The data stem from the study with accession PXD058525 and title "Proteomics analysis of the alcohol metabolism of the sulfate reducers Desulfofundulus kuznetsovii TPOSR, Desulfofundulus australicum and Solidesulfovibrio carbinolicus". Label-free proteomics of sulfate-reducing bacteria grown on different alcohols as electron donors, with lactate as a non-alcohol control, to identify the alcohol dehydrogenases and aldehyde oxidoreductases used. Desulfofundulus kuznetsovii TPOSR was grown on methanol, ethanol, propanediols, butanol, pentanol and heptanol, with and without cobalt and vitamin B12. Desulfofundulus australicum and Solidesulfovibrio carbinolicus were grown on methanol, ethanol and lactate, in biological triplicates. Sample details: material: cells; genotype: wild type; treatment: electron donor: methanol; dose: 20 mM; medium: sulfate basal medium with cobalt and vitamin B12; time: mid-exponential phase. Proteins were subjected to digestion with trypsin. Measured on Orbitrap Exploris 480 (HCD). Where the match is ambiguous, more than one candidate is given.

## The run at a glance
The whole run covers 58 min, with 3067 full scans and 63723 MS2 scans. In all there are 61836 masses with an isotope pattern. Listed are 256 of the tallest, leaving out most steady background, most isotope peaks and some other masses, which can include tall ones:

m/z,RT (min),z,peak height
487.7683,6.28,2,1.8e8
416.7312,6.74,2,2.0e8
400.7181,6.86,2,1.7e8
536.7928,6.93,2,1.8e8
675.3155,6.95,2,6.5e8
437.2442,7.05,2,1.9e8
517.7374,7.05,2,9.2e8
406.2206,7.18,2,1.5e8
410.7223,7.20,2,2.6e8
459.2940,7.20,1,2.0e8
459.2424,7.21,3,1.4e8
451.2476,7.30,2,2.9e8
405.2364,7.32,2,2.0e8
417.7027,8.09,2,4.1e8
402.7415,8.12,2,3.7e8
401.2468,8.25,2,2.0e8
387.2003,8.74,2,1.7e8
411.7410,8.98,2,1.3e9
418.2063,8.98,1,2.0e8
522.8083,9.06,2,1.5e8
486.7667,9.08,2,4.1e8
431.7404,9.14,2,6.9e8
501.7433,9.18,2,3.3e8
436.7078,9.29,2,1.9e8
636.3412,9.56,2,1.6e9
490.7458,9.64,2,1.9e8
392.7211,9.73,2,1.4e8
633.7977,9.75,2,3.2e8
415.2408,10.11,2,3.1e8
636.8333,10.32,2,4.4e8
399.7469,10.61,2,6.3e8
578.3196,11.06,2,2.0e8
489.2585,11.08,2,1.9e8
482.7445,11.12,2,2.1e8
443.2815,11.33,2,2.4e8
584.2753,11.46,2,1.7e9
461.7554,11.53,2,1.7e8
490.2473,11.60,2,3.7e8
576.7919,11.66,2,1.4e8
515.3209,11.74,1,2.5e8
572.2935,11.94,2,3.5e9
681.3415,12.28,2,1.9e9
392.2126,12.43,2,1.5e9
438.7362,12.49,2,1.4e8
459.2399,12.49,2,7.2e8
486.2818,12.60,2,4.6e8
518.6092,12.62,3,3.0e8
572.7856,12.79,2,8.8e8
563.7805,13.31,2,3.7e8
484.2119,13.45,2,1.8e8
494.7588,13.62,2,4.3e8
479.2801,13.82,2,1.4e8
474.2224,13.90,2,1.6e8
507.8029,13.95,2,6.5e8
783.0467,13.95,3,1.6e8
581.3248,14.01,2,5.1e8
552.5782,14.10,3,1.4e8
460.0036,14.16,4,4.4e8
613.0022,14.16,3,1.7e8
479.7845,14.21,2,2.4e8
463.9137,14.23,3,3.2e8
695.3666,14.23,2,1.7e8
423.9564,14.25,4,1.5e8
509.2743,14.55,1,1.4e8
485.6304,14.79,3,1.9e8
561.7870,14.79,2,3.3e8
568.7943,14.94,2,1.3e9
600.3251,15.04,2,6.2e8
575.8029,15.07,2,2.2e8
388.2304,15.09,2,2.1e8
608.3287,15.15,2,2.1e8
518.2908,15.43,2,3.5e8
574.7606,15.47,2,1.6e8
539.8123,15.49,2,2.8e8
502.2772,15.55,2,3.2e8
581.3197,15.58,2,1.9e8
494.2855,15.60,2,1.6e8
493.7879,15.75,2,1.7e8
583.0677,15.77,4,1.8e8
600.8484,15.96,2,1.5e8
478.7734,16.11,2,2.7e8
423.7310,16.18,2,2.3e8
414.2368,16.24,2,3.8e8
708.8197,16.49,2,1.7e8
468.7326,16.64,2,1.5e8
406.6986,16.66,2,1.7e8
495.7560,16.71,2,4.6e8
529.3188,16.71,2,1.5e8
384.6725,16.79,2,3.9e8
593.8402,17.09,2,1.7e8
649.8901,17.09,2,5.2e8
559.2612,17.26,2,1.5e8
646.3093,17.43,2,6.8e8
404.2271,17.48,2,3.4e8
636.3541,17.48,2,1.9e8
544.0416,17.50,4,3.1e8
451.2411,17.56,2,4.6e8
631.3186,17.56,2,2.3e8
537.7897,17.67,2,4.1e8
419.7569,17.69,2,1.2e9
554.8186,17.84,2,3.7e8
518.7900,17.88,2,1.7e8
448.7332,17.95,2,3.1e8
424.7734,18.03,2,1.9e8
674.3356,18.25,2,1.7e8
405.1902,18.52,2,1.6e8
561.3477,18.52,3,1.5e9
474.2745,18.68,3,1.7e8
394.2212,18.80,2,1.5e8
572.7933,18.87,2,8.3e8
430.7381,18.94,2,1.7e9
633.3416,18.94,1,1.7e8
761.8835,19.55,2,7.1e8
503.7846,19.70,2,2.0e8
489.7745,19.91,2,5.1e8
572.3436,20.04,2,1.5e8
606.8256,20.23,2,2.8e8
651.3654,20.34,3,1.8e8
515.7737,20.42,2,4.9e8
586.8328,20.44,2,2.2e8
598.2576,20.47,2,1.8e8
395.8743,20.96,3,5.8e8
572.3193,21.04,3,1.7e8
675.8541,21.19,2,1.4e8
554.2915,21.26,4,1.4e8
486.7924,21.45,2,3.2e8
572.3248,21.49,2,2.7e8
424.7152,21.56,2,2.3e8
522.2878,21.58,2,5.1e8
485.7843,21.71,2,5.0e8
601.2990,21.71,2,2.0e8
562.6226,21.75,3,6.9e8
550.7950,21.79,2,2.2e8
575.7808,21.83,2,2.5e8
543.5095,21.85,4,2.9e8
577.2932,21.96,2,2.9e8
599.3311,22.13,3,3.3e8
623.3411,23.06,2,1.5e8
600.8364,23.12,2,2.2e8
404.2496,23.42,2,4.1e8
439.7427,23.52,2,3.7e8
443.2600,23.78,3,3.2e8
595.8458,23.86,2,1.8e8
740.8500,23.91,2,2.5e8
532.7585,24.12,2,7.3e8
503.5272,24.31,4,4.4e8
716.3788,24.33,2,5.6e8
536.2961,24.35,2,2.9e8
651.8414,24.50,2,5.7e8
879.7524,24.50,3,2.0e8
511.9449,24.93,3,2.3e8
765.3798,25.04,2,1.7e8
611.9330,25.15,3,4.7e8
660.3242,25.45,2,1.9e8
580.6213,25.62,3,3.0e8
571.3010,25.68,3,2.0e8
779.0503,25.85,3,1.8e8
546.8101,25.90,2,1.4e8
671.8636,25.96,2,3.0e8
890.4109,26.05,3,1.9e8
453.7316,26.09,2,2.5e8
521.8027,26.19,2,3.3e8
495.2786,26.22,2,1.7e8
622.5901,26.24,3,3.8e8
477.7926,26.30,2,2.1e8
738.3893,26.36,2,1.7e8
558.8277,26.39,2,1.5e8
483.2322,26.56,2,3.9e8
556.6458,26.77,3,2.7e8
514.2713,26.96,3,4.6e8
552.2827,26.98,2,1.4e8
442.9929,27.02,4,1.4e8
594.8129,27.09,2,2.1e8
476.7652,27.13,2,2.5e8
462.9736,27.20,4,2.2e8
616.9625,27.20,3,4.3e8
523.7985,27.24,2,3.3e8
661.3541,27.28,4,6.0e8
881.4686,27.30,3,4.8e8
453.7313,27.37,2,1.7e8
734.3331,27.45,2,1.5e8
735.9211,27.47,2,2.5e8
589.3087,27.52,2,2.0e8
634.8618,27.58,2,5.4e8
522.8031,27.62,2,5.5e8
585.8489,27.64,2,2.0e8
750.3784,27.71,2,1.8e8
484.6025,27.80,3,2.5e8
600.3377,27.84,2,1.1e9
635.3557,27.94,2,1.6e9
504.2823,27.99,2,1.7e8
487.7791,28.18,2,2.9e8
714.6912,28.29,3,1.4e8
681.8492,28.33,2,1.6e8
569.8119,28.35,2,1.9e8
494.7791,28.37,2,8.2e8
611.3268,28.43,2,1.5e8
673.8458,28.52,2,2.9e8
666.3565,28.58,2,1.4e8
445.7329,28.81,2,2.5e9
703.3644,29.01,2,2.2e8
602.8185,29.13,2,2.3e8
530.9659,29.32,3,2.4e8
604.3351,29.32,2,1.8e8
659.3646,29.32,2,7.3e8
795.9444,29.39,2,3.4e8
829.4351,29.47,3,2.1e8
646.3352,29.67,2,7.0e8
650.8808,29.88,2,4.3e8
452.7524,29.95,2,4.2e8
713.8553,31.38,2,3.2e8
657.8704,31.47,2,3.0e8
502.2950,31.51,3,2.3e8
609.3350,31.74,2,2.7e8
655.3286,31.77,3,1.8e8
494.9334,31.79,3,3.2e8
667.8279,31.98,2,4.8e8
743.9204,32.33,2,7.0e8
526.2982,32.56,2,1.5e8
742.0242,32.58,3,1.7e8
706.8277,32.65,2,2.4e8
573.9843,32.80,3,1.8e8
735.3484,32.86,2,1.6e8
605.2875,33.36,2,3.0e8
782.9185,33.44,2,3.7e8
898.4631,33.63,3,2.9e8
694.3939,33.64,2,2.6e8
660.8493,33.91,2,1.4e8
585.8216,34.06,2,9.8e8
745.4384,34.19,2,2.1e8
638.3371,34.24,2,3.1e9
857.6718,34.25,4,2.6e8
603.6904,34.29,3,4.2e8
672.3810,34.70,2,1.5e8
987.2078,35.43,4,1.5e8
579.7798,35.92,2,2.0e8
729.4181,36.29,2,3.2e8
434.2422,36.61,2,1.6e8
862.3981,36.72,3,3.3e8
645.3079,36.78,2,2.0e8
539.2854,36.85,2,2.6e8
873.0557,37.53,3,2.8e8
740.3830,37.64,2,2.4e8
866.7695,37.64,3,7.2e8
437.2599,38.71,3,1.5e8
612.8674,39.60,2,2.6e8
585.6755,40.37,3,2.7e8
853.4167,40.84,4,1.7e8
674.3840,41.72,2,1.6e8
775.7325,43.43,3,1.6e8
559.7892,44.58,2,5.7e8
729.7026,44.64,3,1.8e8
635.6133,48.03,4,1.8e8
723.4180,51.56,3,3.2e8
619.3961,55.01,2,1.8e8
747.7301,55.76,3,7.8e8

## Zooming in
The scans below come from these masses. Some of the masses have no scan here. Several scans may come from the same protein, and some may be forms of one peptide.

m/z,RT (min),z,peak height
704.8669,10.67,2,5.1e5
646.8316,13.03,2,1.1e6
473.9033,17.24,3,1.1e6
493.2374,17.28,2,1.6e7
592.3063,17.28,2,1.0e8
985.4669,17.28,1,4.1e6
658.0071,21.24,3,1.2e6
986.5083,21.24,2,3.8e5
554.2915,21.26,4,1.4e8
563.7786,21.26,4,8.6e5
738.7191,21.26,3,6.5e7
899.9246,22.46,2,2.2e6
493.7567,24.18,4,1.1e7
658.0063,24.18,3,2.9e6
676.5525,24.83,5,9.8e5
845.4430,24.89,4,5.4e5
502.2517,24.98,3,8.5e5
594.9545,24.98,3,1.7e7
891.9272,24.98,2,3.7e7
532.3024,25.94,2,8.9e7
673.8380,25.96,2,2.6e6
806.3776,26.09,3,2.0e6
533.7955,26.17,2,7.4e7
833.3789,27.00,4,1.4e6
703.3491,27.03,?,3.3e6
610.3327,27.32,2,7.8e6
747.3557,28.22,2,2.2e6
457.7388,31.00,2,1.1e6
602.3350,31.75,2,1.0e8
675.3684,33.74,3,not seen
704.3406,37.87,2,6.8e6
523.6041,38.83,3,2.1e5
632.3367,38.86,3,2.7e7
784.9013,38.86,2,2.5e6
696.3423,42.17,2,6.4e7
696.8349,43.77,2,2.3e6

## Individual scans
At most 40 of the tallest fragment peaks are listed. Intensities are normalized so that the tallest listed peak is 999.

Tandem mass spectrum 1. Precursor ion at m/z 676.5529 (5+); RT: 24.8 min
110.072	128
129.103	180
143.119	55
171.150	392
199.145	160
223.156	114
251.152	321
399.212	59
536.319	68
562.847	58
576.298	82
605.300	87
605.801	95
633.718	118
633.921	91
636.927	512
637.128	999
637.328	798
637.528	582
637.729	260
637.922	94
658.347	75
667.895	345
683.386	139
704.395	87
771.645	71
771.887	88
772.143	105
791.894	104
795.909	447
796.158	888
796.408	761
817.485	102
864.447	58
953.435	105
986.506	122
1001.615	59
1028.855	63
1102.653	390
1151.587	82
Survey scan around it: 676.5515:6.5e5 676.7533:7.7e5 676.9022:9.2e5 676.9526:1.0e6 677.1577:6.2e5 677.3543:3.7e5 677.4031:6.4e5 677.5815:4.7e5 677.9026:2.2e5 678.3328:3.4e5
What it could be:
  VVPGEQTYYKGGKPFTAFEKPENEGLIHSR (about even)
What each peak is: y28^5 M+1 at 637.13, y28^5 M+2 at 637.33, y28^5 M+3 at 637.53, y28^5 at 636.93, a2+ at 171.15, b2+ at 199.15, H immonium at 110.07, y17++ at 986.51, y10++ at 576.30, y10+ at 1151.59, y3+ at 399.21, y15++ at 864.45
Looks chimeric with: HLTAILSATGQLK, 2+, precursor 676.90. Ions: b2+ at 251.15, b5+ at 536.32, y7+ at 704.40, y8+ at 817.49, y11+ at 1102.65

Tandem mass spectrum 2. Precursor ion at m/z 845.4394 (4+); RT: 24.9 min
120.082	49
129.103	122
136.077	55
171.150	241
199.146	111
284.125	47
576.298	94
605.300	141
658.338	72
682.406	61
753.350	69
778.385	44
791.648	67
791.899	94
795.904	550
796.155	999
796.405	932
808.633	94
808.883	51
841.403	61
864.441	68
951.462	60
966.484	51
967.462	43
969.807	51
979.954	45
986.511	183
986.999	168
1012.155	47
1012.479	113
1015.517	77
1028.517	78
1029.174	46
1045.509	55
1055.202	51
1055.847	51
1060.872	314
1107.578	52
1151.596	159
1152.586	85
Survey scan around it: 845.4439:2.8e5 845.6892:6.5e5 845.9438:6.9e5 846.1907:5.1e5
What it could be:
  VVPGEQTYYKGGKPFTAFEKPENEGLIHSR (highly likely)
What each peak is: y28++++ M+1 at 796.16, y28++++ M+2 at 796.41, y28++++ at 795.90, y28+++ at 1060.87, a2+ at 171.15, y17++ at 986.51, y10+ at 1151.60, b2+ at 199.15, y10++ at 576.30, y27+++ at 1028.52, y15++ at 864.44, y6+ at 682.41, Y immonium at 136.08, y20++ at 1107.58, y25+++ at 966.48, F immonium at 120.08, internal PGE at 284.13

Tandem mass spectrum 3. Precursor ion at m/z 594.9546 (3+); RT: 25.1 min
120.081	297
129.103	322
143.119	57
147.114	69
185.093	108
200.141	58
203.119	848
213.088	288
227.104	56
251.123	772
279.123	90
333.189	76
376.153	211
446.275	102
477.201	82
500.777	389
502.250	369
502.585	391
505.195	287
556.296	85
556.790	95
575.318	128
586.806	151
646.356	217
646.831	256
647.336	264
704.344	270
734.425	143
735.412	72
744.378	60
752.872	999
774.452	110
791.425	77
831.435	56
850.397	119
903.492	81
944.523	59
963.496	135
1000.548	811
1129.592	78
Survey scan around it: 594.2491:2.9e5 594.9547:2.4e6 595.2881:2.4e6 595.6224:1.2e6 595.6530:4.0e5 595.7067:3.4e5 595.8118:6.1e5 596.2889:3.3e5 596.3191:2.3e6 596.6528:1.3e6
What it could be:
  FMPDYEPEKAELASR (almost certain)
What each peak is: y13++ at 752.87, y9+ at 1000.55, a2+ at 251.12, y13+++ M+1 at 502.59, y9++ at 500.78, y13+++ at 502.25, F immonium at 120.08, internal PD at 213.09, internal PDYE at 505.20, y12++ at 704.34, y11++ M+1 at 647.34, y11++ at 646.83, y6+ at 646.36, internal PDY at 376.15, y5+ at 575.32, y7+ at 774.45, internal PD-CO at 185.09, y4+ at 446.28, y10-NH3++ at 556.79, y10-H2O++ at 556.30, y8+ at 903.49, y10+ at 1129.59, y3+ at 333.19, internal KA at 200.14, internal EP at 227.10

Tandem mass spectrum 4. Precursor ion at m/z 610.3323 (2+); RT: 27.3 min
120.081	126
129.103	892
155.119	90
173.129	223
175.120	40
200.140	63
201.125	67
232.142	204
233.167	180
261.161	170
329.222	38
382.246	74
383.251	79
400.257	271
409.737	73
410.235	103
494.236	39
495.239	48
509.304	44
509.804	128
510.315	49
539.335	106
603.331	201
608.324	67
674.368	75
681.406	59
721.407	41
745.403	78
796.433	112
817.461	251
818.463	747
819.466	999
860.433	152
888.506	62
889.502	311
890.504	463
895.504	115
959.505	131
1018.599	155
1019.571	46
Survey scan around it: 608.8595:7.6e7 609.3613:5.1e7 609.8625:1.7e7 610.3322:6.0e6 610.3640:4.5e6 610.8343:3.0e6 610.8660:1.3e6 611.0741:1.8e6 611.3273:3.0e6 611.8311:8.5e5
What it could be:
  LFVDAAPIAM[+15.9949]R (almost certain)
What each peak is: y5+ at 603.33, a2+ at 233.17, b2+ at 261.16, y8+ at 860.43, y9+ at 959.51, F immonium at 120.08, y9-CH4SO+ at 895.50, y8-CH4SO+ at 796.43, y5-CH4SO+ at 539.34, y7+ at 745.40, y6+ at 674.37, y7-CH4SO+ at 681.41, y1+ at 175.12
Looks chimeric with: SLKAPLIFDGR, 2+, precursor 608.86. Ions: b2+ at 201.13, y2+ at 232.14, b3+ at 329.22, b4+ at 400.26, y4+ at 494.24, y7+ at 817.46

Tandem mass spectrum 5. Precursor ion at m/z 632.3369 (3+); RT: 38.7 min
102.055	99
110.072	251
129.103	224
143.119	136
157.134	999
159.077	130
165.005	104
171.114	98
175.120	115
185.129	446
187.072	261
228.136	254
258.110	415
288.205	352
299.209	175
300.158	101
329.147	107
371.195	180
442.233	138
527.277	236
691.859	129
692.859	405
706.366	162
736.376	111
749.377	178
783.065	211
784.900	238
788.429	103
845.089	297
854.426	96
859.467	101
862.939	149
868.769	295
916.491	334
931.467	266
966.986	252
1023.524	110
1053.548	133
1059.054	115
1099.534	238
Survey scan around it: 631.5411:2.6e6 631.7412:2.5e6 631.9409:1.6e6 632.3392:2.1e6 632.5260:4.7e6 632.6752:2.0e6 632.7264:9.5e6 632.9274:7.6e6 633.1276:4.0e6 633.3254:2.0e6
What it could be:
  GLGVPSPYGDHLWLDIR (highly likely)
What each peak is: y11++ at 692.86, y2+ at 288.21, b3+ at 228.14, H immonium at 110.07, y13++ at 784.90, y15++ at 862.94, a2+ at 143.12, y1+ at 175.12, y12++ at 736.38, b2+ at 171.11, y15-NH3++ at 854.43
Looks chimeric with: AIADALAGETEALAHQVDTVEHGAVEQKER, 5+, precursor 632.53. Ions: b2+ at 185.13, b4+ at 371.20, b5+ at 442.23, y6+ at 788.43, y7+ at 859.47, y8+ at 916.49, y9+ at 1053.55

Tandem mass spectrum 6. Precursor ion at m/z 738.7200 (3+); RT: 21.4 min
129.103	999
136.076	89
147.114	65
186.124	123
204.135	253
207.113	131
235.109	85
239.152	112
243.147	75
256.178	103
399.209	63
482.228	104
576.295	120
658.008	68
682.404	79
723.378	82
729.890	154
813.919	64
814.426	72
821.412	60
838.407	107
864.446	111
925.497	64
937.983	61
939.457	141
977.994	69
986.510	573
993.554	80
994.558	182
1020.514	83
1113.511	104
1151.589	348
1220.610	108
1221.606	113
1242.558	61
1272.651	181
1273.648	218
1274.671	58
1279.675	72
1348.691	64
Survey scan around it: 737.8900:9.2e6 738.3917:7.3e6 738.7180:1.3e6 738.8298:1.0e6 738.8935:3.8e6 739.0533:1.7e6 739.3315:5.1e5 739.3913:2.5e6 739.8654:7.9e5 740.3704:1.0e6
Compared with scan 2, the neutral mass is about 1164.59 Da lighter. Recurring here: scan 2's y6+, y10+, y10++, y15++ and y17++.
What it could be:
  GGKPFTAFEKPENEGLIHSR (almost certain)
What each peak is: y17++ at 986.51, y10+ at 1151.59, b12-NH3+ M+1 at 1273.65, b12-NH3+ at 1272.65, y10++ at 576.30, y15++ at 864.45, b19++ at 1020.51, y6+ at 682.40, b3+ at 243.15, y14++ M+1 at 814.43, y11+ at 1279.68, y17-NH3++ at 977.99, y17+++ at 658.01, y14++ at 813.92, y8+ at 925.50, y3+ at 399.21, y16++ at 937.98

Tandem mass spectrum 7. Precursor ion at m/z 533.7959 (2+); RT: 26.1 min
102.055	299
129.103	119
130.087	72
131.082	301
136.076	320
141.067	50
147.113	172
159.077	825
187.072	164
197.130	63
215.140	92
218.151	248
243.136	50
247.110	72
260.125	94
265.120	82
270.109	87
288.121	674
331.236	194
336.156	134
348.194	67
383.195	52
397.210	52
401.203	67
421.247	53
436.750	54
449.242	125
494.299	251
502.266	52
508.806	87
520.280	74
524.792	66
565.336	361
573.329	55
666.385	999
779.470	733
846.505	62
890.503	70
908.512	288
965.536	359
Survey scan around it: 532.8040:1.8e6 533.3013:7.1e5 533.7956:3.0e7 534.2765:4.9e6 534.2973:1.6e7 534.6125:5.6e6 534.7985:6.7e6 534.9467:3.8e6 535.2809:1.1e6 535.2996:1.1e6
What it could be:
  TGELTAYLAK (almost certain)
What each peak is: y6+ at 666.39, b2+ at 159.08, y7+ at 779.47, b3+ at 288.12, y5+ at 565.34, y9+ at 965.54, Y immonium at 136.08, a2+ at 131.08, E immonium at 102.06, y8+ at 908.51, y4+ at 494.30, y2+ at 218.15, y3+ at 331.24, y1+ at 147.11, internal GE at 187.07, internal TAY at 336.16, internal LTAY at 449.24, y1-H2O+ at 129.10, a3+ at 260.13, internal LT at 215.14, b3-H2O+ at 270.11, y1-NH3+ at 130.09, y8-H2O+ at 890.50, b4+ at 401.20, internal AYL at 348.19, precursor-H2O++ at 524.79, internal LT-H2O at 197.13, b4-H2O+ at 383.20, internal EL at 243.14, b2-H2O+ at 141.07

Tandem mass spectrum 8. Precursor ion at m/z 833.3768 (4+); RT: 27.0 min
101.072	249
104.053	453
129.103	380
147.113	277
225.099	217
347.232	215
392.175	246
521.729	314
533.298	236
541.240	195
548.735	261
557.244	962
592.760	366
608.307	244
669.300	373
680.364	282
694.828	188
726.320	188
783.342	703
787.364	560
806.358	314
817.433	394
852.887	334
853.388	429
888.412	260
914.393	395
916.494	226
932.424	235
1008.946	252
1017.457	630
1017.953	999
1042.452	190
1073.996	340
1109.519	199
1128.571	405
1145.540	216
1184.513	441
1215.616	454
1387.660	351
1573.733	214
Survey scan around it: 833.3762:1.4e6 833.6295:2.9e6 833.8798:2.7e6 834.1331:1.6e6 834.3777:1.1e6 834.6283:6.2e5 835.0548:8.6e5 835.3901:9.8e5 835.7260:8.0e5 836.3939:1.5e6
What it could be:
  SHSSAAQGGMQAALGNSAMGEGDSPDVHFADTVK (almost certain)
What each peak is: y20++ M+1 at 1017.95, b12++ at 557.24, b9+ at 783.34, y20++ at 1017.46, y15++ at 787.36, y11+ at 1215.62, M immonium at 104.05, b13+ at 1184.51, y16++ M+1 at 853.39, y10+ at 1128.57, b10+ at 914.39, y7+ at 817.43, y1-H2O+ at 129.10, b7+ at 669.30, b13++ at 592.76, y13+ at 1387.66, y21++ at 1074.00, y16++ at 852.89, b11++ at 521.73, y6+ at 680.36, y1+ at 147.11, b12-NH3++ at 548.74, y17++ at 888.41, y20-NH3++ at 1008.95, Q immonium at 101.07, b9++ at 392.18, y11++ at 608.31, y5+ at 533.30, y8+ at 916.49, b2+ at 225.10, y3+ at 347.23, y15+ at 1573.73, y22++ at 1109.52, b6+ at 541.24, b11+ at 1042.45, b8+ at 726.32

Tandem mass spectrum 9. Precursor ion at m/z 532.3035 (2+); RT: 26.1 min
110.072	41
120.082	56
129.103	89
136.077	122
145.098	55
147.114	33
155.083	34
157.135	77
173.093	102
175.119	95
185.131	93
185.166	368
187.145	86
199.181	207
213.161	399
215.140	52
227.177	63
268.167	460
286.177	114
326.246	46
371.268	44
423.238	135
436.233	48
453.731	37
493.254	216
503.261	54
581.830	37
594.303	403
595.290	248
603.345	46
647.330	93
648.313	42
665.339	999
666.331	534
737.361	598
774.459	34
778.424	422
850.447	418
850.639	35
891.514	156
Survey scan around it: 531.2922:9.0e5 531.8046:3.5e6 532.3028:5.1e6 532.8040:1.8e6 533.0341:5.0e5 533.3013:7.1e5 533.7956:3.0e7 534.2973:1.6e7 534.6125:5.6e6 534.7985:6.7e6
What it could be:
  ATLIATGGFGR (almost certain)
What each peak is: y7+ at 665.34, b3-H2O+ at 268.17, y8+ at 778.42, y6+ at 594.30, y5+ at 493.25, internal LI-CO at 199.18, y9+ at 891.51, b3+ at 286.18, b2+ at 173.09, y1+ at 175.12, y7-H2O+ at 647.33, internal IA at 185.13, internal TL-CO at 187.15, internal IA-CO at 157.14, internal LI at 227.18, F immonium at 120.08, a2+ at 145.10, internal TL at 215.14, y4+ at 436.23, y7-NH3+ at 648.31, b2-H2O+ at 155.08

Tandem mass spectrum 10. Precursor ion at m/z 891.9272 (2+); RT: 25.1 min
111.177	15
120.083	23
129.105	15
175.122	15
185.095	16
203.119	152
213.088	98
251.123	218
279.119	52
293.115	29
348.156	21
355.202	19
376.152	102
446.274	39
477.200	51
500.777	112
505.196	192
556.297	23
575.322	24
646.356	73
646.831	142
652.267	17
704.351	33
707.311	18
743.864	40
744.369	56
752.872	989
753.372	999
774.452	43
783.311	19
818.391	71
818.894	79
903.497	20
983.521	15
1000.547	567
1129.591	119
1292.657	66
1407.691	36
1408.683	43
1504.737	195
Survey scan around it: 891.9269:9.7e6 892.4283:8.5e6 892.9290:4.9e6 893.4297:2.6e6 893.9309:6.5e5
Same neutral mass as scan 3, at another charge and at about the same time. Shared peaks include that scan's y7+, y8+, y9+, y9++, y10+, y11++, y12++ and y13++.
What it could be:
  FMPDYEPEKAELASR (almost certain)
What each peak is: y13++ M+1 at 753.37, y13++ at 752.87, y9+ at 1000.55, a2+ at 251.12, y13+ at 1504.74, internal PDYE at 505.20, y11++ at 646.83, y10+ at 1129.59, y9++ at 500.78, internal PDY at 376.15, internal PD at 213.09, y14++ M+1 at 818.89, y6+ at 646.36, y14++ at 818.39, y11+ at 1292.66, y13-H2O++ M+1 at 744.37, b2+ at 279.12, y7+ at 774.45, y12+ M+1 at 1408.68, y13-H2O++ at 743.86, y4+ at 446.27, y12+ at 1407.69, y12++ at 704.35, internal YE at 293.12, y5+ at 575.32, y10-H2O++ at 556.30, F immonium at 120.08, y8+ at 903.50, internal PEK at 355.20, b6+ at 783.31, internal PD-CO at 185.10, y1+ at 175.12, y9-NH3+ at 983.52

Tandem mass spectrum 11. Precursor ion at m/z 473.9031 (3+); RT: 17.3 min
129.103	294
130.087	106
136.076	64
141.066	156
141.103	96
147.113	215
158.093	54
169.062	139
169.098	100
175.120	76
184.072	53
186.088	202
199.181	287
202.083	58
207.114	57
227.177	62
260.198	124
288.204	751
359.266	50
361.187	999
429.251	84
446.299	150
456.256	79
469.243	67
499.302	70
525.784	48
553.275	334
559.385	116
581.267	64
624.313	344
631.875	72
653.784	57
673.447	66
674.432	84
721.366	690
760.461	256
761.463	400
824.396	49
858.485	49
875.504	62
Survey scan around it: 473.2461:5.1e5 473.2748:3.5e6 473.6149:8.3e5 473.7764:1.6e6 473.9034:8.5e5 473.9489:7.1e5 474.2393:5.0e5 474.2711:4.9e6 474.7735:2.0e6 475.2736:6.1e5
What it could be:
  GDGGT[-18.0106]LLDKNEYR (less likely)
  GD[-18.0106]GGTLLDKNEYR (less likely)
Too few site-determining ions to place the modification firmly.
What each peak is (top candidate): y1+ at 175.12, y7++ at 469.24, Y immonium at 136.08, y4+ at 581.27, a3+ at 202.08, y1-NH3+ at 158.09, y6+ at 824.40, y8++ at 525.78

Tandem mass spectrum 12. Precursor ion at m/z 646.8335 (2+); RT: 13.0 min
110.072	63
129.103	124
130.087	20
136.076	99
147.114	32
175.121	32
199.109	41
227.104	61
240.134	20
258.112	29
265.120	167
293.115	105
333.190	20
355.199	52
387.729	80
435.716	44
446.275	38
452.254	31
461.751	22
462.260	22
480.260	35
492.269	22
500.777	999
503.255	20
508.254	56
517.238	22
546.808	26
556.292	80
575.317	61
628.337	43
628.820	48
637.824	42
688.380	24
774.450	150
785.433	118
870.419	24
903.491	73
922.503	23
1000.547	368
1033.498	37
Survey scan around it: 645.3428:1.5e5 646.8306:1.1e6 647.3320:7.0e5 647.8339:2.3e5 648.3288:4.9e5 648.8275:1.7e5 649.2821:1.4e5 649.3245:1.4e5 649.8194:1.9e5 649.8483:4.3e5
Compared with scan 10, this peptide measures about 490.19 Da lighter. The peaks in common include scan 10's y1+, y4+, y5+, y7+, y8+, y9+ and y9++.
What it could be:
  YEPEKAELASR (almost certain)
What each peak is: y9++ at 500.78, y9+ at 1000.55, a2+ at 265.12, y7+ at 774.45, b2+ at 293.12, Y immonium at 136.08, y10-H2O++ at 556.29, y7++ at 387.73, y8+ at 903.49, y5+ at 575.32, internal EP at 227.10, internal PEK at 355.20, precursor-H2O++ at 637.82, internal EP-CO at 199.11, y4+ at 446.28, y1+ at 175.12, y8++ at 452.25, y9-NH3++ at 492.27, y3+ at 333.19

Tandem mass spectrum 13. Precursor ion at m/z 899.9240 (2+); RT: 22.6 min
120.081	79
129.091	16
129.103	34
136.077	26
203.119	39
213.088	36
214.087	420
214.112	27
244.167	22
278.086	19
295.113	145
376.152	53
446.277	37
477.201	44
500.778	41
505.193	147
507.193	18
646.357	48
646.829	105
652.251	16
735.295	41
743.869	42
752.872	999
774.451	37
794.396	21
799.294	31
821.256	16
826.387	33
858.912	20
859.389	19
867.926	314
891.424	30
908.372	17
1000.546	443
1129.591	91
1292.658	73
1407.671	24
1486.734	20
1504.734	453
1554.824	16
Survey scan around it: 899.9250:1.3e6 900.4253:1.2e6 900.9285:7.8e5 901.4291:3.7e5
Relative to scan 3, this peptide measures about 15.99 Da heavier. Shared peaks include that scan's y4+, y6+, y7+, y9+, y9++, y10+, y11++ and y13++.
What it could be:
  FM[+15.9949]PDYEPEKAELASR (almost certain)
What each peak is: y13++ at 752.87, y13+ at 1504.73, y9+ at 1000.55, precursor-CH4SO++ at 867.93, internal PDYE at 505.19, b2+ at 295.11, y11++ at 646.83, y10+ at 1129.59, F immonium at 120.08, y11+ at 1292.66, internal PDY at 376.15, y6+ at 646.36, y13-H2O++ at 743.87, y9++ at 500.78, y4+ at 446.28, y7+ at 774.45, internal PD at 213.09, y14++ at 826.39, b6+ at 799.29, Y immonium at 136.08, y12+ at 1407.67, y13-H2O+ at 1486.73, b4+ at 507.19, b5-H2O+ at 652.25

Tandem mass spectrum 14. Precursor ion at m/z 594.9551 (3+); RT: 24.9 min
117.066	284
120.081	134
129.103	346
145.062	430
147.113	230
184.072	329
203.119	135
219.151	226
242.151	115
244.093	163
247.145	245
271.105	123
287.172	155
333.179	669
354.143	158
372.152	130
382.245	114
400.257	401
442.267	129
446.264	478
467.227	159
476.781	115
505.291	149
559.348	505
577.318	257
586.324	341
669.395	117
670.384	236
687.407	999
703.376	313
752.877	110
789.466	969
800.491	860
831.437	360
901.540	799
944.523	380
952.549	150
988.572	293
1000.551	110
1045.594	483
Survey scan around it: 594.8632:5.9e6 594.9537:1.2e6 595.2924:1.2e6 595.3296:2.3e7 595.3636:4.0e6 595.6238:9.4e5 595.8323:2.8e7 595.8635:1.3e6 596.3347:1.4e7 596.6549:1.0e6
Same precursor as scan 3 and at about the same time. Shared peaks include scan 3's y4+, y9+ and y13++.
What it could be:
  FMPDYEPEKAELASR (about even)
What each peak is: y4+ at 446.26, F immonium at 120.08, y13++ at 752.88, y9+ at 1000.55

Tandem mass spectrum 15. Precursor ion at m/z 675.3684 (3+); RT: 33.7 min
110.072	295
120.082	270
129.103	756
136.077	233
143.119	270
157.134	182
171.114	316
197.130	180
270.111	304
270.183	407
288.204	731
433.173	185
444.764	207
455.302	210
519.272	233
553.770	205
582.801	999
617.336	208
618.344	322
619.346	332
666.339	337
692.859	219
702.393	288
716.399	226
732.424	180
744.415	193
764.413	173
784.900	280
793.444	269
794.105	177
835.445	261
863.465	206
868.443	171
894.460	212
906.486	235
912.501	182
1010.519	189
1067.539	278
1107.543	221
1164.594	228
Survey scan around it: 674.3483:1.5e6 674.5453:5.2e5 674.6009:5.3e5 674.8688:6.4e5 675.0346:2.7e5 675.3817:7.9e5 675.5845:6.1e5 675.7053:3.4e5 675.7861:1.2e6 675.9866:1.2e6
What it could be:
  KGLGVPSPYGDHLWLDIR as its M+1 isotope (about even)
What each peak is: y2+ at 288.20, internal LGV at 270.18, H immonium at 110.07, y5+ at 702.39, y13++ at 784.90, Y immonium at 136.08, y9-NH3+ at 1107.54, y11++ at 692.86, b5+ at 455.30, internal PYGD at 433.17, b16++ at 868.44

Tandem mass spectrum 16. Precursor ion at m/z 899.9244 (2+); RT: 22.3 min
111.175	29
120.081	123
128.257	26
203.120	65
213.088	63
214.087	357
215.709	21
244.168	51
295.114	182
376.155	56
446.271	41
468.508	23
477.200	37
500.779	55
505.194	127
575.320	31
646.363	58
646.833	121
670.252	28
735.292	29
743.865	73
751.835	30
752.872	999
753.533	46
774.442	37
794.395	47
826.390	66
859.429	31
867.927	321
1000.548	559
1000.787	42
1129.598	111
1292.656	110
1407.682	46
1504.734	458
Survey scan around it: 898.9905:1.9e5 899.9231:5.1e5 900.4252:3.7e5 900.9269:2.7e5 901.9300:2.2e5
The same precursor as scan 13 and at about the same time. The peaks in common include that scan's y9++, y10+, y11+, y11++, y12+, y13+, y13++ and y14++.
What it could be:
  FM[+15.9949]PDYEPEKAELASR (almost certain)
What each peak is: y13++ at 752.87, y9+ at 1000.55, y13+ at 1504.73, precursor-CH4SO++ at 867.93, b2+ at 295.11, internal PDYE at 505.19, F immonium at 120.08, y11++ at 646.83, y10+ at 1129.60, y11+ at 1292.66, y13-H2O++ at 743.87, y14++ at 826.39, internal PD at 213.09, y6+ at 646.36, internal PDY at 376.16, y9++ at 500.78, y14-CH4SO++ at 794.40, y12+ at 1407.68, y4+ at 446.27, y7+ at 774.44, y5+ at 575.32, b5+ at 670.25

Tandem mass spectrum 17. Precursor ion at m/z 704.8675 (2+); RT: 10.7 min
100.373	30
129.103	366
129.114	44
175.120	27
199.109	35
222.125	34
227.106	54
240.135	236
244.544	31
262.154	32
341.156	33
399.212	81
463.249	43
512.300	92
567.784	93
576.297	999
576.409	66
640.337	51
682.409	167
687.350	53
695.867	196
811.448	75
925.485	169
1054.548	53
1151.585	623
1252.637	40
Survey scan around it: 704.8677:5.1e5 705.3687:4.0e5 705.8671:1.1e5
Against scan 6, the neutral mass is about 805.42 Da lighter. Shared peaks include that scan's y3+, y6+, y8+, y10+ and y10++.
What it could be:
  EKPENEGLIHSR (almost certain)
What each peak is: y10++ at 576.30, y10+ at 1151.59, b2-H2O+ at 240.14, precursor-H2O++ at 695.87, y8+ at 925.49, y6+ at 682.41, y10-NH3++ at 567.78, y4+ at 512.30, y3+ at 399.21, y7+ at 811.45, internal PE at 227.11, y9+ at 1054.55, y11++ at 640.34, R immonium at 129.11, y8++ at 463.25, internal PE-CO at 199.11, y2+ at 262.15, y1+ at 175.12

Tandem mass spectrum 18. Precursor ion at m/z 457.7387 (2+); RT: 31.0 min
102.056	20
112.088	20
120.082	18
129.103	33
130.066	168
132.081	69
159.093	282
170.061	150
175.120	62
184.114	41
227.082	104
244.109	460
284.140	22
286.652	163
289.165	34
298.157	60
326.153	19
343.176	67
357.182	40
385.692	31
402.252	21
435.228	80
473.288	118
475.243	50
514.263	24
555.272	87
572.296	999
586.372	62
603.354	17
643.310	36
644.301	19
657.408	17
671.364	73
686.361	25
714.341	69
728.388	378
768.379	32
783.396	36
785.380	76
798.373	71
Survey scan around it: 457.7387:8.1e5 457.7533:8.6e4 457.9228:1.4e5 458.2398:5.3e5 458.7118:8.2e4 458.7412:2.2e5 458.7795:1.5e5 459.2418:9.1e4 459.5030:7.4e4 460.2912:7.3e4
What it could be:
  WGVPWNR (almost certain)
What each peak is: y4+ at 572.30, b2+ at 244.11, y6+ at 728.39, W immonium at 159.09, y4++ at 286.65, y4-NH3+ at 555.27, y5+ at 671.36, b3+ at 343.18, y1+ at 175.12, y3+ at 475.24, y2+ at 289.17, internal PW at 284.14, R-NH3 immonium at 112.09

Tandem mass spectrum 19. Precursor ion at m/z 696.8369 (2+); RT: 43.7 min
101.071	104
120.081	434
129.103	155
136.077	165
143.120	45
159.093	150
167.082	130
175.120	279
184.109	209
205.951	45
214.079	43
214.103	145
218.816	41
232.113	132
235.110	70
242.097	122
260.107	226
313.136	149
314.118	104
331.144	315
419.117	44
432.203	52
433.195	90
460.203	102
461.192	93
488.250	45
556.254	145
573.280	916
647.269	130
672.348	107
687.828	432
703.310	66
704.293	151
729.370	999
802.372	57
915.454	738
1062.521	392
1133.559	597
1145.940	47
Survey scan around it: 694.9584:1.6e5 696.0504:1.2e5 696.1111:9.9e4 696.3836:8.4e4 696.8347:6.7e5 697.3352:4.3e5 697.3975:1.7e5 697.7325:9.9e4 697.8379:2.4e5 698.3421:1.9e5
What it could be:
  QMAFWGVPWN[+0.9840]R (highly likely)
What each peak is: y6+ at 729.37, y4+ at 573.28, y7+ at 915.45, y9+ at 1133.56, F immonium at 120.08, precursor-H2O++ at 687.83, y8+ at 1062.52, b3+ at 331.14, y1+ at 175.12, b2+ at 260.11, b6-NH3+ at 704.29, W immonium at 159.09, b3-H2O+ at 313.14, y4-NH3+ at 556.25, a2+ at 232.11, b5-NH3+ at 647.27, b2-H2O+ at 242.10, y5+ at 672.35, b3-NH3+ at 314.12, a1+ at 101.07, b4-H2O+ at 460.20, b4-NH3+ at 461.19, b6-H2O+ at 703.31, b7-H2O+ at 802.37

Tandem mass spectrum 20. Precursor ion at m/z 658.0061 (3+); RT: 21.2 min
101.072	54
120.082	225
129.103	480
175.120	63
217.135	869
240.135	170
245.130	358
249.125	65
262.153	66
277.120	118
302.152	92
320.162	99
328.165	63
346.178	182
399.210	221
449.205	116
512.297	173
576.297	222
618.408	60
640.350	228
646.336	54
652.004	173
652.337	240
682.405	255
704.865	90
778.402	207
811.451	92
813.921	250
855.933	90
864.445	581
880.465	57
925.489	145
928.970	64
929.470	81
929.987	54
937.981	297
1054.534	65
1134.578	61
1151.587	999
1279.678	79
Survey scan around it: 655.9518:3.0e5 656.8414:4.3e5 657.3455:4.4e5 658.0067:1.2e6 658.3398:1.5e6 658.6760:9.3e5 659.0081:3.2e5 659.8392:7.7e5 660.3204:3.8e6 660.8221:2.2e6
Compared with scan 6, this peptide measures about 242.14 Da lighter. The peaks in common include scan 6's y6+, y8+, y10+, y10++, y11+, y14++, y15++ and y16++.
What it could be:
  PFTAFEKPENEGLIHSR (almost certain)
What each peak is: y10+ at 1151.59, a2+ at 217.14, y15++ at 864.45, b2+ at 245.13, y16++ at 937.98, y6+ at 682.41, y14++ at 813.92, precursor-NH3+++ at 652.34, y11++ at 640.35, F immonium at 120.08, y10++ at 576.30, y3+ at 399.21, y13++ at 778.40, b3+ at 346.18, precursor-H2O+++ at 652.00, y4+ at 512.30, y8+ at 925.49, internal FE at 277.12, internal TAFE at 449.21, internal FTA at 320.16, internal FTA-H2O at 302.15, y7+ at 811.45, y12++ at 704.87, b15++ at 855.93, y16-NH3++ at 929.47, y11+ at 1279.68, y2+ at 262.15, internal FT at 249.13, y9+ at 1054.53, y16-H2O++ at 928.97, b3-H2O+ at 328.17, y1+ at 175.12

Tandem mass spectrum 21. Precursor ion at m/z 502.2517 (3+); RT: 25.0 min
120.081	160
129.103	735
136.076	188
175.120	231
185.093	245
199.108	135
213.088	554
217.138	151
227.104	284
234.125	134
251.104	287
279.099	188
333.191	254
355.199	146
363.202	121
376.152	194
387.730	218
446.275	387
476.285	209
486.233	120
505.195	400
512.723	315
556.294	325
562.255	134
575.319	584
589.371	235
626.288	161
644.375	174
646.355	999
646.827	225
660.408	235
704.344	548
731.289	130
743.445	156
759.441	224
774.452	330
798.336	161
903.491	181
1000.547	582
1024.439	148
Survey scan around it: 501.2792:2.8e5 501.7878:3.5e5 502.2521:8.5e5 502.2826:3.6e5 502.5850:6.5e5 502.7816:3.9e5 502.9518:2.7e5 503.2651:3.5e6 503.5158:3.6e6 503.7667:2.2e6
Against scan 12, this peptide measures about 212.08 Da heavier. Recurring here: scan 12's y1+, y3+, y4+, y5+, y7+, y7++, y8+ and y9+. Shifted by that mass: scan 12's b2+ to 505.20 (b4+ here).
What it could be:
  PDYEPEKAELASR (almost certain)
What each peak is: y6+ at 646.36, y5+ at 575.32, y9+ at 1000.55, b2+ at 213.09, y12++ at 704.34, b4+ at 505.20, y4+ at 446.28, y7+ at 774.45, y10-H2O++ at 556.29, internal DY-CO at 251.10, internal EP at 227.10, y3+ at 333.19, a2+ at 185.09, y1+ at 175.12, y11++ at 646.83, y7++ at 387.73, b3+ at 376.15, Y immonium at 136.08, internal DY at 279.10, y8+ at 903.49, internal PEK at 355.20, internal EP-CO at 199.11, b6+ at 731.29

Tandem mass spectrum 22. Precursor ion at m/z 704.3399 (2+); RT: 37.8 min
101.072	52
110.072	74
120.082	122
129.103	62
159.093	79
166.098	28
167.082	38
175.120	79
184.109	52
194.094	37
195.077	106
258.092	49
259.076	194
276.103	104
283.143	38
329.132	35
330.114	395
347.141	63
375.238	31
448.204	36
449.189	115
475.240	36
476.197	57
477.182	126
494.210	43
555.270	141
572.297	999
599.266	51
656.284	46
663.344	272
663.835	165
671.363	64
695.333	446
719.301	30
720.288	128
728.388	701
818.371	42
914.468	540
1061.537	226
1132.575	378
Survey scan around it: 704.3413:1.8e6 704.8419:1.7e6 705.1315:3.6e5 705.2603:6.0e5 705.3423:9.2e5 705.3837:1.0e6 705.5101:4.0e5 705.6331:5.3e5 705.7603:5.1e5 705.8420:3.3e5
Against scan 18, the neutral mass is about 493.20 Da heavier. Recurring here: scan 18's y1+, y3+, y4+, y5+ and y6+.
What it could be:
  QM[+15.9949]AFWGVPWNR (almost certain)
What each peak is: y4+ at 572.30, y6+ at 728.39, y7+ at 914.47, precursor-H2O++ at 695.33, b3-NH3+ at 330.11, y9+ at 1132.58, y8+ at 1061.54, b2-NH3+ at 259.08, y4-NH3+ at 555.27, b6-NH3+ at 720.29, b4-NH3+ at 477.18, F immonium at 120.08, b2+ at 276.10, y1+ at 175.12, W immonium at 159.09, y5+ at 671.36, b3+ at 347.14, b4-H2O+ at 476.20, a1+ at 101.07, b2-H2O+ at 258.09, b4+ at 494.21, b7-H2O+ at 818.37, b3-CH4SO+ at 283.14, y3+ at 475.24, b3-H2O+ at 329.13, b6-H2O+ at 719.30

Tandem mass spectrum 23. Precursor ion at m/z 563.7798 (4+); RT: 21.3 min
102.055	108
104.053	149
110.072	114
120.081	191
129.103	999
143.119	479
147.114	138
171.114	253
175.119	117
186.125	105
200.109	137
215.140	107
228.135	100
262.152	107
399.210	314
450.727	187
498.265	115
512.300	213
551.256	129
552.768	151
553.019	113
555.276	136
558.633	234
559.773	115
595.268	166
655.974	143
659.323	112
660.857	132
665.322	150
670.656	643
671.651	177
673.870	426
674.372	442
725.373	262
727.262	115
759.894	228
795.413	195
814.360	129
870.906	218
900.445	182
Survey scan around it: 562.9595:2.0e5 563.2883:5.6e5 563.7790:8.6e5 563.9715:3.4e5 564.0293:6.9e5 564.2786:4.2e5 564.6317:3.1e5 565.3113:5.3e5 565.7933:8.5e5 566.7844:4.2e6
What it could be:
  GGKPFTAFEKPENEGLIHSR, carrying a potassium ion in place of a proton (+37.956 Da) at an undetermined site (about even)
What each peak is: y17+++ at 670.66, y3+ at 399.21, b16++ at 870.91, y4+ at 512.30, F immonium at 120.08, y10++ at 595.27, y3++ at 200.11, b15++ at 814.36, y1+ at 175.12, H immonium at 110.07, y11++ at 659.32, E immonium at 102.06, y2+ at 262.15, y6+++ at 228.14

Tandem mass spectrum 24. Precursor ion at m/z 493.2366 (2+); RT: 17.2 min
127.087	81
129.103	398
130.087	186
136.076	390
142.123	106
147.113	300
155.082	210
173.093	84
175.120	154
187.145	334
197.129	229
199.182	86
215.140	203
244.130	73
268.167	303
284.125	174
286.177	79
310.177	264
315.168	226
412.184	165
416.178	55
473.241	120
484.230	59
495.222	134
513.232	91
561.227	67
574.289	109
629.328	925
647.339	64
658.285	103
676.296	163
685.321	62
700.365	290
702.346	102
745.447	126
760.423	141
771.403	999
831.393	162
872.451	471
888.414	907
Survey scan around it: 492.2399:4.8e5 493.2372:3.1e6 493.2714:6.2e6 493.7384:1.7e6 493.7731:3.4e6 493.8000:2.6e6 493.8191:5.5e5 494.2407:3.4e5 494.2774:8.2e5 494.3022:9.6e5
What it could be:
  PGEQTYYK (almost certain)
What each peak is: y7+ at 888.41, y1-H2O+ at 129.10, Y immonium at 136.08, y1+ at 147.11, y2+ at 310.18, b2+ at 155.08, y1-NH3+ at 130.09, b3+ at 284.13, b4+ at 412.18, b6+ at 676.30, y6+ at 831.39, b5-H2O+ at 495.22, y3+ at 473.24, y4+ at 574.29, b6-H2O+ at 658.29, y5+ at 702.35, b5+ at 513.23, a2+ at 127.09, y5-NH3+ at 685.32, precursor-H2O++ at 484.23, internal GEQT at 416.18

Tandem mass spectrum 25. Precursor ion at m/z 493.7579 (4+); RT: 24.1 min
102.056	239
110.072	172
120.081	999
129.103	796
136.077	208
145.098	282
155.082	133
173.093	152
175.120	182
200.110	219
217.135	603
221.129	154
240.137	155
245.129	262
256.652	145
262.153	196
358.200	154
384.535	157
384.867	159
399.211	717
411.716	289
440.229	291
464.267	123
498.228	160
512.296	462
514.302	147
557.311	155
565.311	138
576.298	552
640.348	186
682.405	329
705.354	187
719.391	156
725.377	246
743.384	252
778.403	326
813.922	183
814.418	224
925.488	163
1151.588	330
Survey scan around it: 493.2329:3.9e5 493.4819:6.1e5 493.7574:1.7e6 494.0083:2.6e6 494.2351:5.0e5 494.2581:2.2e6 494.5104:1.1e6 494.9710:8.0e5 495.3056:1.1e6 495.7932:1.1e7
Same neutral mass as scan 20, in a different charge state, but 3 min later. The peaks in common include scan 20's y4+, y6+, y8+, y10+, y10++, y11++, y13++ and y14++.
What it could be:
  PFTAFEKPENEGLIHSR (almost certain)
What each peak is: F immonium at 120.08, y3+ at 399.21, a2+ at 217.14, y10++ at 576.30, y4+ at 512.30, y10+ at 1151.59, y6+ at 682.41, y13++ at 778.40, internal TA-CO at 145.10, b2+ at 245.13, E immonium at 102.06, y14++ M+1 at 814.42, y3++ at 200.11, y2+ at 262.15, y11++ at 640.35, y14++ at 813.92, y1+ at 175.12, H immonium at 110.07, y8+ at 925.49, y10+++ M+1 at 384.87, y10+++ at 384.54, internal TA at 173.09, y4++ at 256.65, internal TA-H2O at 155.08

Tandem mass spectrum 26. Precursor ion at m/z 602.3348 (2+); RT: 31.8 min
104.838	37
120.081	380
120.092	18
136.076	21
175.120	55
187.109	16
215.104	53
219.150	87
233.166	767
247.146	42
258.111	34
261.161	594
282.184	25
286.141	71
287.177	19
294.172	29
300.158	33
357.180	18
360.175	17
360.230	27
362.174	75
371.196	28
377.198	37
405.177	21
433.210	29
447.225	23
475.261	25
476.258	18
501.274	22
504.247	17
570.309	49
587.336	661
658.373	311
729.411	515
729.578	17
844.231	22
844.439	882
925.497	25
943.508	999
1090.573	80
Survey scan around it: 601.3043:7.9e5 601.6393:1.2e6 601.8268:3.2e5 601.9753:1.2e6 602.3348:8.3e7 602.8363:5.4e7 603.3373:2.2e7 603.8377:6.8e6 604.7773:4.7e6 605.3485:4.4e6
Against scan 4, this peptide measures about 16.00 Da lighter. Recurring here: that scan's b2+ and y1+. Moved by the same mass: scan 4's y5+ to 587.34, y6+ to 658.37, y7+ to 729.41, y8+ to 844.44, y9+ to 943.51.
What it could be:
  LFVDAAPIAMR (almost certain)
What each peak is: y9+ at 943.51, y8+ at 844.44, a2+ at 233.17, y5+ at 587.34, b2+ at 261.16, y7+ at 729.41, F immonium at 120.08, y6+ at 658.37, internal FV-CO at 219.15, y10+ at 1090.57, internal FVD at 362.17, internal VDA at 286.14, y1+ at 175.12, internal VD at 215.10, y5-NH3+ at 570.31, internal FV at 247.15, y3+ at 377.20, internal DAA at 258.11, y5++ at 294.17, internal FVDA at 433.21, b3+ at 360.23, y9-H2O+ at 925.50, internal API at 282.18, b4+ at 475.26, internal VDAA at 357.18, y3-NH3+ at 360.18, internal VD-CO at 187.11

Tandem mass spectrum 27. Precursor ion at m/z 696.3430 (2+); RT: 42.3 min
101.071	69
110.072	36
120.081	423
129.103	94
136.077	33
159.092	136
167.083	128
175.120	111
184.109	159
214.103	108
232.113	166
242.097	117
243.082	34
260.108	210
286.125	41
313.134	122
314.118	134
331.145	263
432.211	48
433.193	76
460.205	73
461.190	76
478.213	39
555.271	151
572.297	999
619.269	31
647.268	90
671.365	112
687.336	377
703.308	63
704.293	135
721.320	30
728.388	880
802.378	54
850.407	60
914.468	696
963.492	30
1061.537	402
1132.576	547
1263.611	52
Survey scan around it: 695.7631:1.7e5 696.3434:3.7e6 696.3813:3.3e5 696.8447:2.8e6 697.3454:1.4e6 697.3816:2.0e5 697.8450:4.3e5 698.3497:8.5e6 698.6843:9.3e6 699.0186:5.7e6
Against scan 19, the neutral mass is about 0.99 Da lighter. Recurring here: that scan's b2+, b3+ and y1+. Shifted by that mass: scan 19's y4+ to 572.30, y5+ to 671.37, y6+ to 728.39, y7+ to 914.47, y8+ to 1061.54.
What it could be:
  QMAFWGVPWNR (almost certain)
What each peak is: y4+ at 572.30, y6+ at 728.39, y7+ at 914.47, y9+ at 1132.58, F immonium at 120.08, y8+ at 1061.54, precursor-H2O++ at 687.34, b3+ at 331.15, b2+ at 260.11, a2+ at 232.11, y4-NH3+ at 555.27, W immonium at 159.09, b6-NH3+ at 704.29, b3-NH3+ at 314.12, b3-H2O+ at 313.13, b2-H2O+ at 242.10, y5+ at 671.37, y1+ at 175.12, b5-NH3+ at 647.27, b4-NH3+ at 461.19, b4-H2O+ at 460.21, a1+ at 101.07, b6-H2O+ at 703.31, b7-H2O+ at 802.38, y10+ at 1263.61, b4+ at 478.21, b2-NH3+ at 243.08, b6+ at 721.32

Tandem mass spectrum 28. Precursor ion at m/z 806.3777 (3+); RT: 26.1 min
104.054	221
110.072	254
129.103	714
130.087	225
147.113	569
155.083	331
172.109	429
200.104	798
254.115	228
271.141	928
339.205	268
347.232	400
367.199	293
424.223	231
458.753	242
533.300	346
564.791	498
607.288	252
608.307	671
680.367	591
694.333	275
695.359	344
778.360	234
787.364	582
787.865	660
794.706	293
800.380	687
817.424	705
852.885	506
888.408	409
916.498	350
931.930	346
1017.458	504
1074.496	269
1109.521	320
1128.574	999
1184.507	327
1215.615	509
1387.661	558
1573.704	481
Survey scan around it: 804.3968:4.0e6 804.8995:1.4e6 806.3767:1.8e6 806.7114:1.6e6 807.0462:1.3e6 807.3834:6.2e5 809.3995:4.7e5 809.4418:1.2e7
Compared with scan 8, this peptide measures about 913.37 Da lighter. Recurring here: that scan's y11++, y13+, y15+, y15++, y16++, y17++, y20++ and y22++. Moved by the same mass: scan 8's b13+ to 271.14 (b3+ here).
What it could be:
  QAALGNSAMGEGDSPDVHFADTVK (almost certain)
What each peak is: y10+ at 1128.57, b3+ at 271.14, b2+ at 200.10, y1-H2O+ at 129.10, y7+ at 817.42, precursor-H2O+++ at 800.38, y11++ at 608.31, y15++ M+1 at 787.87, y6+ at 680.37, y15++ at 787.36, y1+ at 147.11, y13+ at 1387.66, y11+ at 1215.62, y16++ at 852.89, y20++ at 1017.46, y10++ at 564.79, y15+ at 1573.70, a2+ at 172.11, y17++ at 888.41, y3+ at 347.23, y8+ at 916.50, y18++ at 931.93, y5+ at 533.30, b8-H2O+ at 695.36, b13-H2O+ at 1184.51, y22++ at 1109.52, b4-NH3+ at 367.20, y13++ at 694.33, H immonium at 110.07, y8++ at 458.75, y15-H2O++ at 778.36, b5-NH3+ at 424.22, b3-NH3+ at 254.12, y1-NH3+ at 130.09, M immonium at 104.05

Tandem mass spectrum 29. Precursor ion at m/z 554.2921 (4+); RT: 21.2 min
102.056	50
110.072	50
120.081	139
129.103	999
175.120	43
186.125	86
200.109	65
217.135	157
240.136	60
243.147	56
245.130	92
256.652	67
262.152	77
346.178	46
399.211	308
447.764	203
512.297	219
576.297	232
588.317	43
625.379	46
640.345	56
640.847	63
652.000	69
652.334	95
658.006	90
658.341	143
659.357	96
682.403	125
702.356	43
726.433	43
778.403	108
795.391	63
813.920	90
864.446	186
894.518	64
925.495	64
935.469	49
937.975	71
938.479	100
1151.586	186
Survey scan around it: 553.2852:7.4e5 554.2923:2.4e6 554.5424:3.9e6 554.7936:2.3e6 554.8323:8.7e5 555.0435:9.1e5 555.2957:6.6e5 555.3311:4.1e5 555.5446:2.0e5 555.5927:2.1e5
Same neutral mass as scan 6, at another charge and at about the same time. The peaks in common include that scan's y6+, y8+, y10+, y10++, y14++, y15++, y16++ and y17+++.
What it could be:
  GGKPFTAFEKPENEGLIHSR (almost certain)
What each peak is: y3+ at 399.21, y10++ at 576.30, y4+ at 512.30, y10+ at 1151.59, y15++ at 864.45, internal PF-CO at 217.14, y17+++ M+1 at 658.34, F immonium at 120.08, y6+ at 682.40, y13++ at 778.40, y16++ M+1 at 938.48, b7+ at 659.36, internal PF at 245.13, y14++ at 813.92, y17+++ at 658.01, internal GK at 186.13, y2+ at 262.15, y16++ at 937.98, y4++ at 256.65, y3++ at 200.11, y8+ at 925.50, y11++ M+1 at 640.85, b15++ at 795.39, b3+ at 243.15, y11++ at 640.35, H immonium at 110.07, E immonium at 102.06, b9+ at 935.47, internal PFT at 346.18, y5+ at 625.38, y1+ at 175.12, b6+ at 588.32, b13++ at 702.36

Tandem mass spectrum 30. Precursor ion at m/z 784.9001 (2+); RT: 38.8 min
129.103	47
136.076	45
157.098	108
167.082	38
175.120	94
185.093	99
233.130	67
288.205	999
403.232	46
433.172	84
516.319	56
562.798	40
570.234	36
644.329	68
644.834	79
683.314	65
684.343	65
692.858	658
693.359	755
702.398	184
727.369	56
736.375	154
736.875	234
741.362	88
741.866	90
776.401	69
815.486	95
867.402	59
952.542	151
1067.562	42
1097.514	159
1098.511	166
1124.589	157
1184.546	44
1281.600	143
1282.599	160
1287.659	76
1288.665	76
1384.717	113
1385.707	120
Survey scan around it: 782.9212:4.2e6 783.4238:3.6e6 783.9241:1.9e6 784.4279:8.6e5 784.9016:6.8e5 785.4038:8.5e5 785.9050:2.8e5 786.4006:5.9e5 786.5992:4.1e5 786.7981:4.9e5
Compared with scan 5, this peptide measures about 326.20 Da lighter. The two peak together, so the shorter may have broken off the longer in the ion source. Shared peaks include scan 5's y1+, y2+, y11++ and y12++.
What it could be:
  PSPYGDHLWLDIR (almost certain)
What each peak is: y2+ at 288.21, y11++ M+1 at 693.36, y11++ at 692.86, y12++ M+1 at 736.88, y5+ at 702.40, b11+ M+1 at 1282.60, y9+ at 1124.59, y12++ at 736.38, y7+ at 952.54, b11+ at 1281.60, y11+ at 1384.72, a2+ at 157.10, b2+ at 185.09, y6+ at 815.49, y1+ at 175.12, internal PYGD at 433.17, y10++ M+1 at 644.83, y10+ M+1 at 1288.67, y10+ at 1287.66, y10++ at 644.33, y11-NH3++ at 684.34, b8+ at 867.40, y4+ at 516.32, y12-H2O++ at 727.37, y3+ at 403.23, Y immonium at 136.08, y8+ at 1067.56, y9++ at 562.80, b2-H2O+ at 167.08, internal PYGDH at 570.23

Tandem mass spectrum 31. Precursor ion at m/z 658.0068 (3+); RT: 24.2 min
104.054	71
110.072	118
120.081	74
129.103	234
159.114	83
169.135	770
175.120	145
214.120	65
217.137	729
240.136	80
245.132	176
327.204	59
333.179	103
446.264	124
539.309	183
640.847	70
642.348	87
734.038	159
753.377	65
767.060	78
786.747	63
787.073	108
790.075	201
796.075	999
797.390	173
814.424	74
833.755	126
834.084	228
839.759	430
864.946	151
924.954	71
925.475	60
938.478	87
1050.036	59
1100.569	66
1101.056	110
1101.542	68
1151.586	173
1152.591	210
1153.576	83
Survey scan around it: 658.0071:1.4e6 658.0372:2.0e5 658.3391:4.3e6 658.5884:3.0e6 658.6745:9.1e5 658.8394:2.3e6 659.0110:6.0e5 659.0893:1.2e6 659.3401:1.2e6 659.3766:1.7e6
What it could be:
  PFTAFEKPENEGLIHSR (about even)
What each peak is: a2+ at 217.14, y10+ M+1 at 1152.59, b2+ at 245.13, y10+ at 1151.59, y1+ at 175.12, H immonium at 110.07, F immonium at 120.08, y8+ at 925.48

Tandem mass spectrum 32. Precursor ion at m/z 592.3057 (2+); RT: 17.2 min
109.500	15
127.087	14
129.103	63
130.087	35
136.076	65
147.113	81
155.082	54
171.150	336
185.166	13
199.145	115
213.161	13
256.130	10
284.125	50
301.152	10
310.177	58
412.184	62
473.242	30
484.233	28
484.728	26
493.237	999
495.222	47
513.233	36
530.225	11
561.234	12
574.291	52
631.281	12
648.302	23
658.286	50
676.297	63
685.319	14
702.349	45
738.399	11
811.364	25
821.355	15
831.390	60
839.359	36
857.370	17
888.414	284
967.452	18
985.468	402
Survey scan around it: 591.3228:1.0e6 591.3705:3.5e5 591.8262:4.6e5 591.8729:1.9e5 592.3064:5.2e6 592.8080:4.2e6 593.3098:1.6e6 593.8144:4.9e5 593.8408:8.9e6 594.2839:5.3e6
Compared with scan 24, the neutral mass is about 198.14 Da heavier. The two peak together, so the shorter may have broken off the longer in the ion source. Shared peaks include scan 24's y1+, y2+, y3+, y4+, y5+, y6+ and y7+.
What it could be:
  VVPGEQTYYK (almost certain)
What each peak is: y8++ at 493.24, y8+ at 985.47, a2+ at 171.15, y7+ at 888.41, b2+ at 199.15, y1+ at 147.11, Y immonium at 136.08, internal PGEQTY at 676.30, y1-H2O+ at 129.10, internal PGEQ at 412.18, y6+ at 831.39, y2+ at 310.18, internal PG at 155.08, y4+ at 574.29, internal PGE at 284.13, y5+ at 702.35, internal PGEQT at 513.23, y1-NH3+ at 130.09, y3+ at 473.24, y8-H2O++ at 484.23, y8-NH3++ at 484.73, y8-H2O+ at 967.45, y5-NH3+ at 685.32, internal PG-CO at 127.09

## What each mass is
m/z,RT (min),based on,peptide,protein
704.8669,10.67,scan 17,EKPENEGLIHSR,succinate dehydrogenase (A0A4P6HHJ3)
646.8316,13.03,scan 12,YEPEKAELASR,succinate dehydrogenase (A0A4P6HHJ3)
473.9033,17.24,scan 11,GDGGT[-18.0106]LLDKNEYR (only a guess),"succinate dehydrogenase (A0A4P6HHJ3), if the peptide is right"
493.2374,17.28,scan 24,PGEQTYYK,succinate dehydrogenase (A0A4P6HHJ3)
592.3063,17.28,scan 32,VVPGEQTYYK,succinate dehydrogenase (A0A4P6HHJ3)
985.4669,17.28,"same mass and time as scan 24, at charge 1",PGEQTYYK,succinate dehydrogenase (A0A4P6HHJ3)
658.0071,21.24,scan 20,PFTAFEKPENEGLIHSR,succinate dehydrogenase (A0A4P6HHJ3)
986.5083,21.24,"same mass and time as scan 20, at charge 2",PFTAFEKPENEGLIHSR,succinate dehydrogenase (A0A4P6HHJ3)
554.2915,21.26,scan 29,GGKPFTAFEKPENEGLIHSR,succinate dehydrogenase (A0A4P6HHJ3)
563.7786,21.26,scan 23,"GGKPFTAFEKPENEGLIHSR and a potassium ion in place of a proton (+37.956 Da), position not fixed by the fragments (only a guess)","succinate dehydrogenase (A0A4P6HHJ3), if the peptide is right"
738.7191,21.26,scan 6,GGKPFTAFEKPENEGLIHSR,succinate dehydrogenase (A0A4P6HHJ3)
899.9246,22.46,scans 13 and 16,FM[+15.9949]PDYEPEKAELASR,succinate dehydrogenase (A0A4P6HHJ3)
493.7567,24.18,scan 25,PFTAFEKPENEGLIHSR,succinate dehydrogenase (A0A4P6HHJ3)
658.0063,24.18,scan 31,PFTAFEKPENEGLIHSR (only a guess),"succinate dehydrogenase (A0A4P6HHJ3), if the peptide is right"
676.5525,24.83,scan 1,VVPGEQTYYKGGKPFTAFEKPENEGLIHSR (uncertain),"succinate dehydrogenase (A0A4P6HHJ3), if the peptide is right"
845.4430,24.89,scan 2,VVPGEQTYYKGGKPFTAFEKPENEGLIHSR,succinate dehydrogenase (A0A4P6HHJ3)
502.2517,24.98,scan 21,PDYEPEKAELASR,succinate dehydrogenase (A0A4P6HHJ3)
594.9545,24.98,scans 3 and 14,FMPDYEPEKAELASR,succinate dehydrogenase (A0A4P6HHJ3)
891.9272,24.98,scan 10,FMPDYEPEKAELASR,succinate dehydrogenase (A0A4P6HHJ3)
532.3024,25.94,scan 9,ATLIATGGFGR,succinate dehydrogenase (A0A4P6HHJ3)
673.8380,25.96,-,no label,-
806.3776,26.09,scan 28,QAALGNSAMGEGDSPDVHFADTVK,succinate dehydrogenase (A0A4P6HHJ3)
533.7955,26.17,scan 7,TGELTAYLAK,succinate dehydrogenase (A0A4P6HHJ3)
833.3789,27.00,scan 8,SHSSAAQGGMQAALGNSAMGEGDSPDVHFADTVK,succinate dehydrogenase (A0A4P6HHJ3)
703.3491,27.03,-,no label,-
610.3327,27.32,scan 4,LFVDAAPIAM[+15.9949]R,succinate dehydrogenase (A0A4P6HHJ3)
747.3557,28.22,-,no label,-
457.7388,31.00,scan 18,WGVPWNR,succinate dehydrogenase (A0A4P6HHJ3)
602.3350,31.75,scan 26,LFVDAAPIAMR,succinate dehydrogenase (A0A4P6HHJ3)
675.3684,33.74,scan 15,KGLGVPSPYGDHLWLDIR as its M+1 isotope (uncertain),"succinate dehydrogenase (A0A4P6HHJ3), if the peptide is right"
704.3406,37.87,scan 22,QM[+15.9949]AFWGVPWNR,succinate dehydrogenase (A0A4P6HHJ3)
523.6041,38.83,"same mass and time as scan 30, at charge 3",PSPYGDHLWLDIR,succinate dehydrogenase (A0A4P6HHJ3)
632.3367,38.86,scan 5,GLGVPSPYGDHLWLDIR,succinate dehydrogenase (A0A4P6HHJ3)
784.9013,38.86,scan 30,PSPYGDHLWLDIR,succinate dehydrogenase (A0A4P6HHJ3)
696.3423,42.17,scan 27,QMAFWGVPWNR,succinate dehydrogenase (A0A4P6HHJ3)
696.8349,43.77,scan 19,QMAFWGVPWN[+0.9840]R,succinate dehydrogenase (A0A4P6HHJ3)

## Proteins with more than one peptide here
- Scans 2, 3, 4, 5, 6, 7, 8, 9, 10, 12, 13, 16, 17, 18, 19, 20, 21, 22, 24, 25, 26, 27, 28, 29, 30 and 32: 18 peptides of succinate dehydrogenase (C3Y92_04765, A0A4P6HHJ3, Solidesulfovibrio carbinolicus). These scans cover residues 42-75, 88-139, 201-221, 287-301 and 315-331 of its 607 residues. Scans 1, 11, 14, 15, 23 and 31 may belong here too.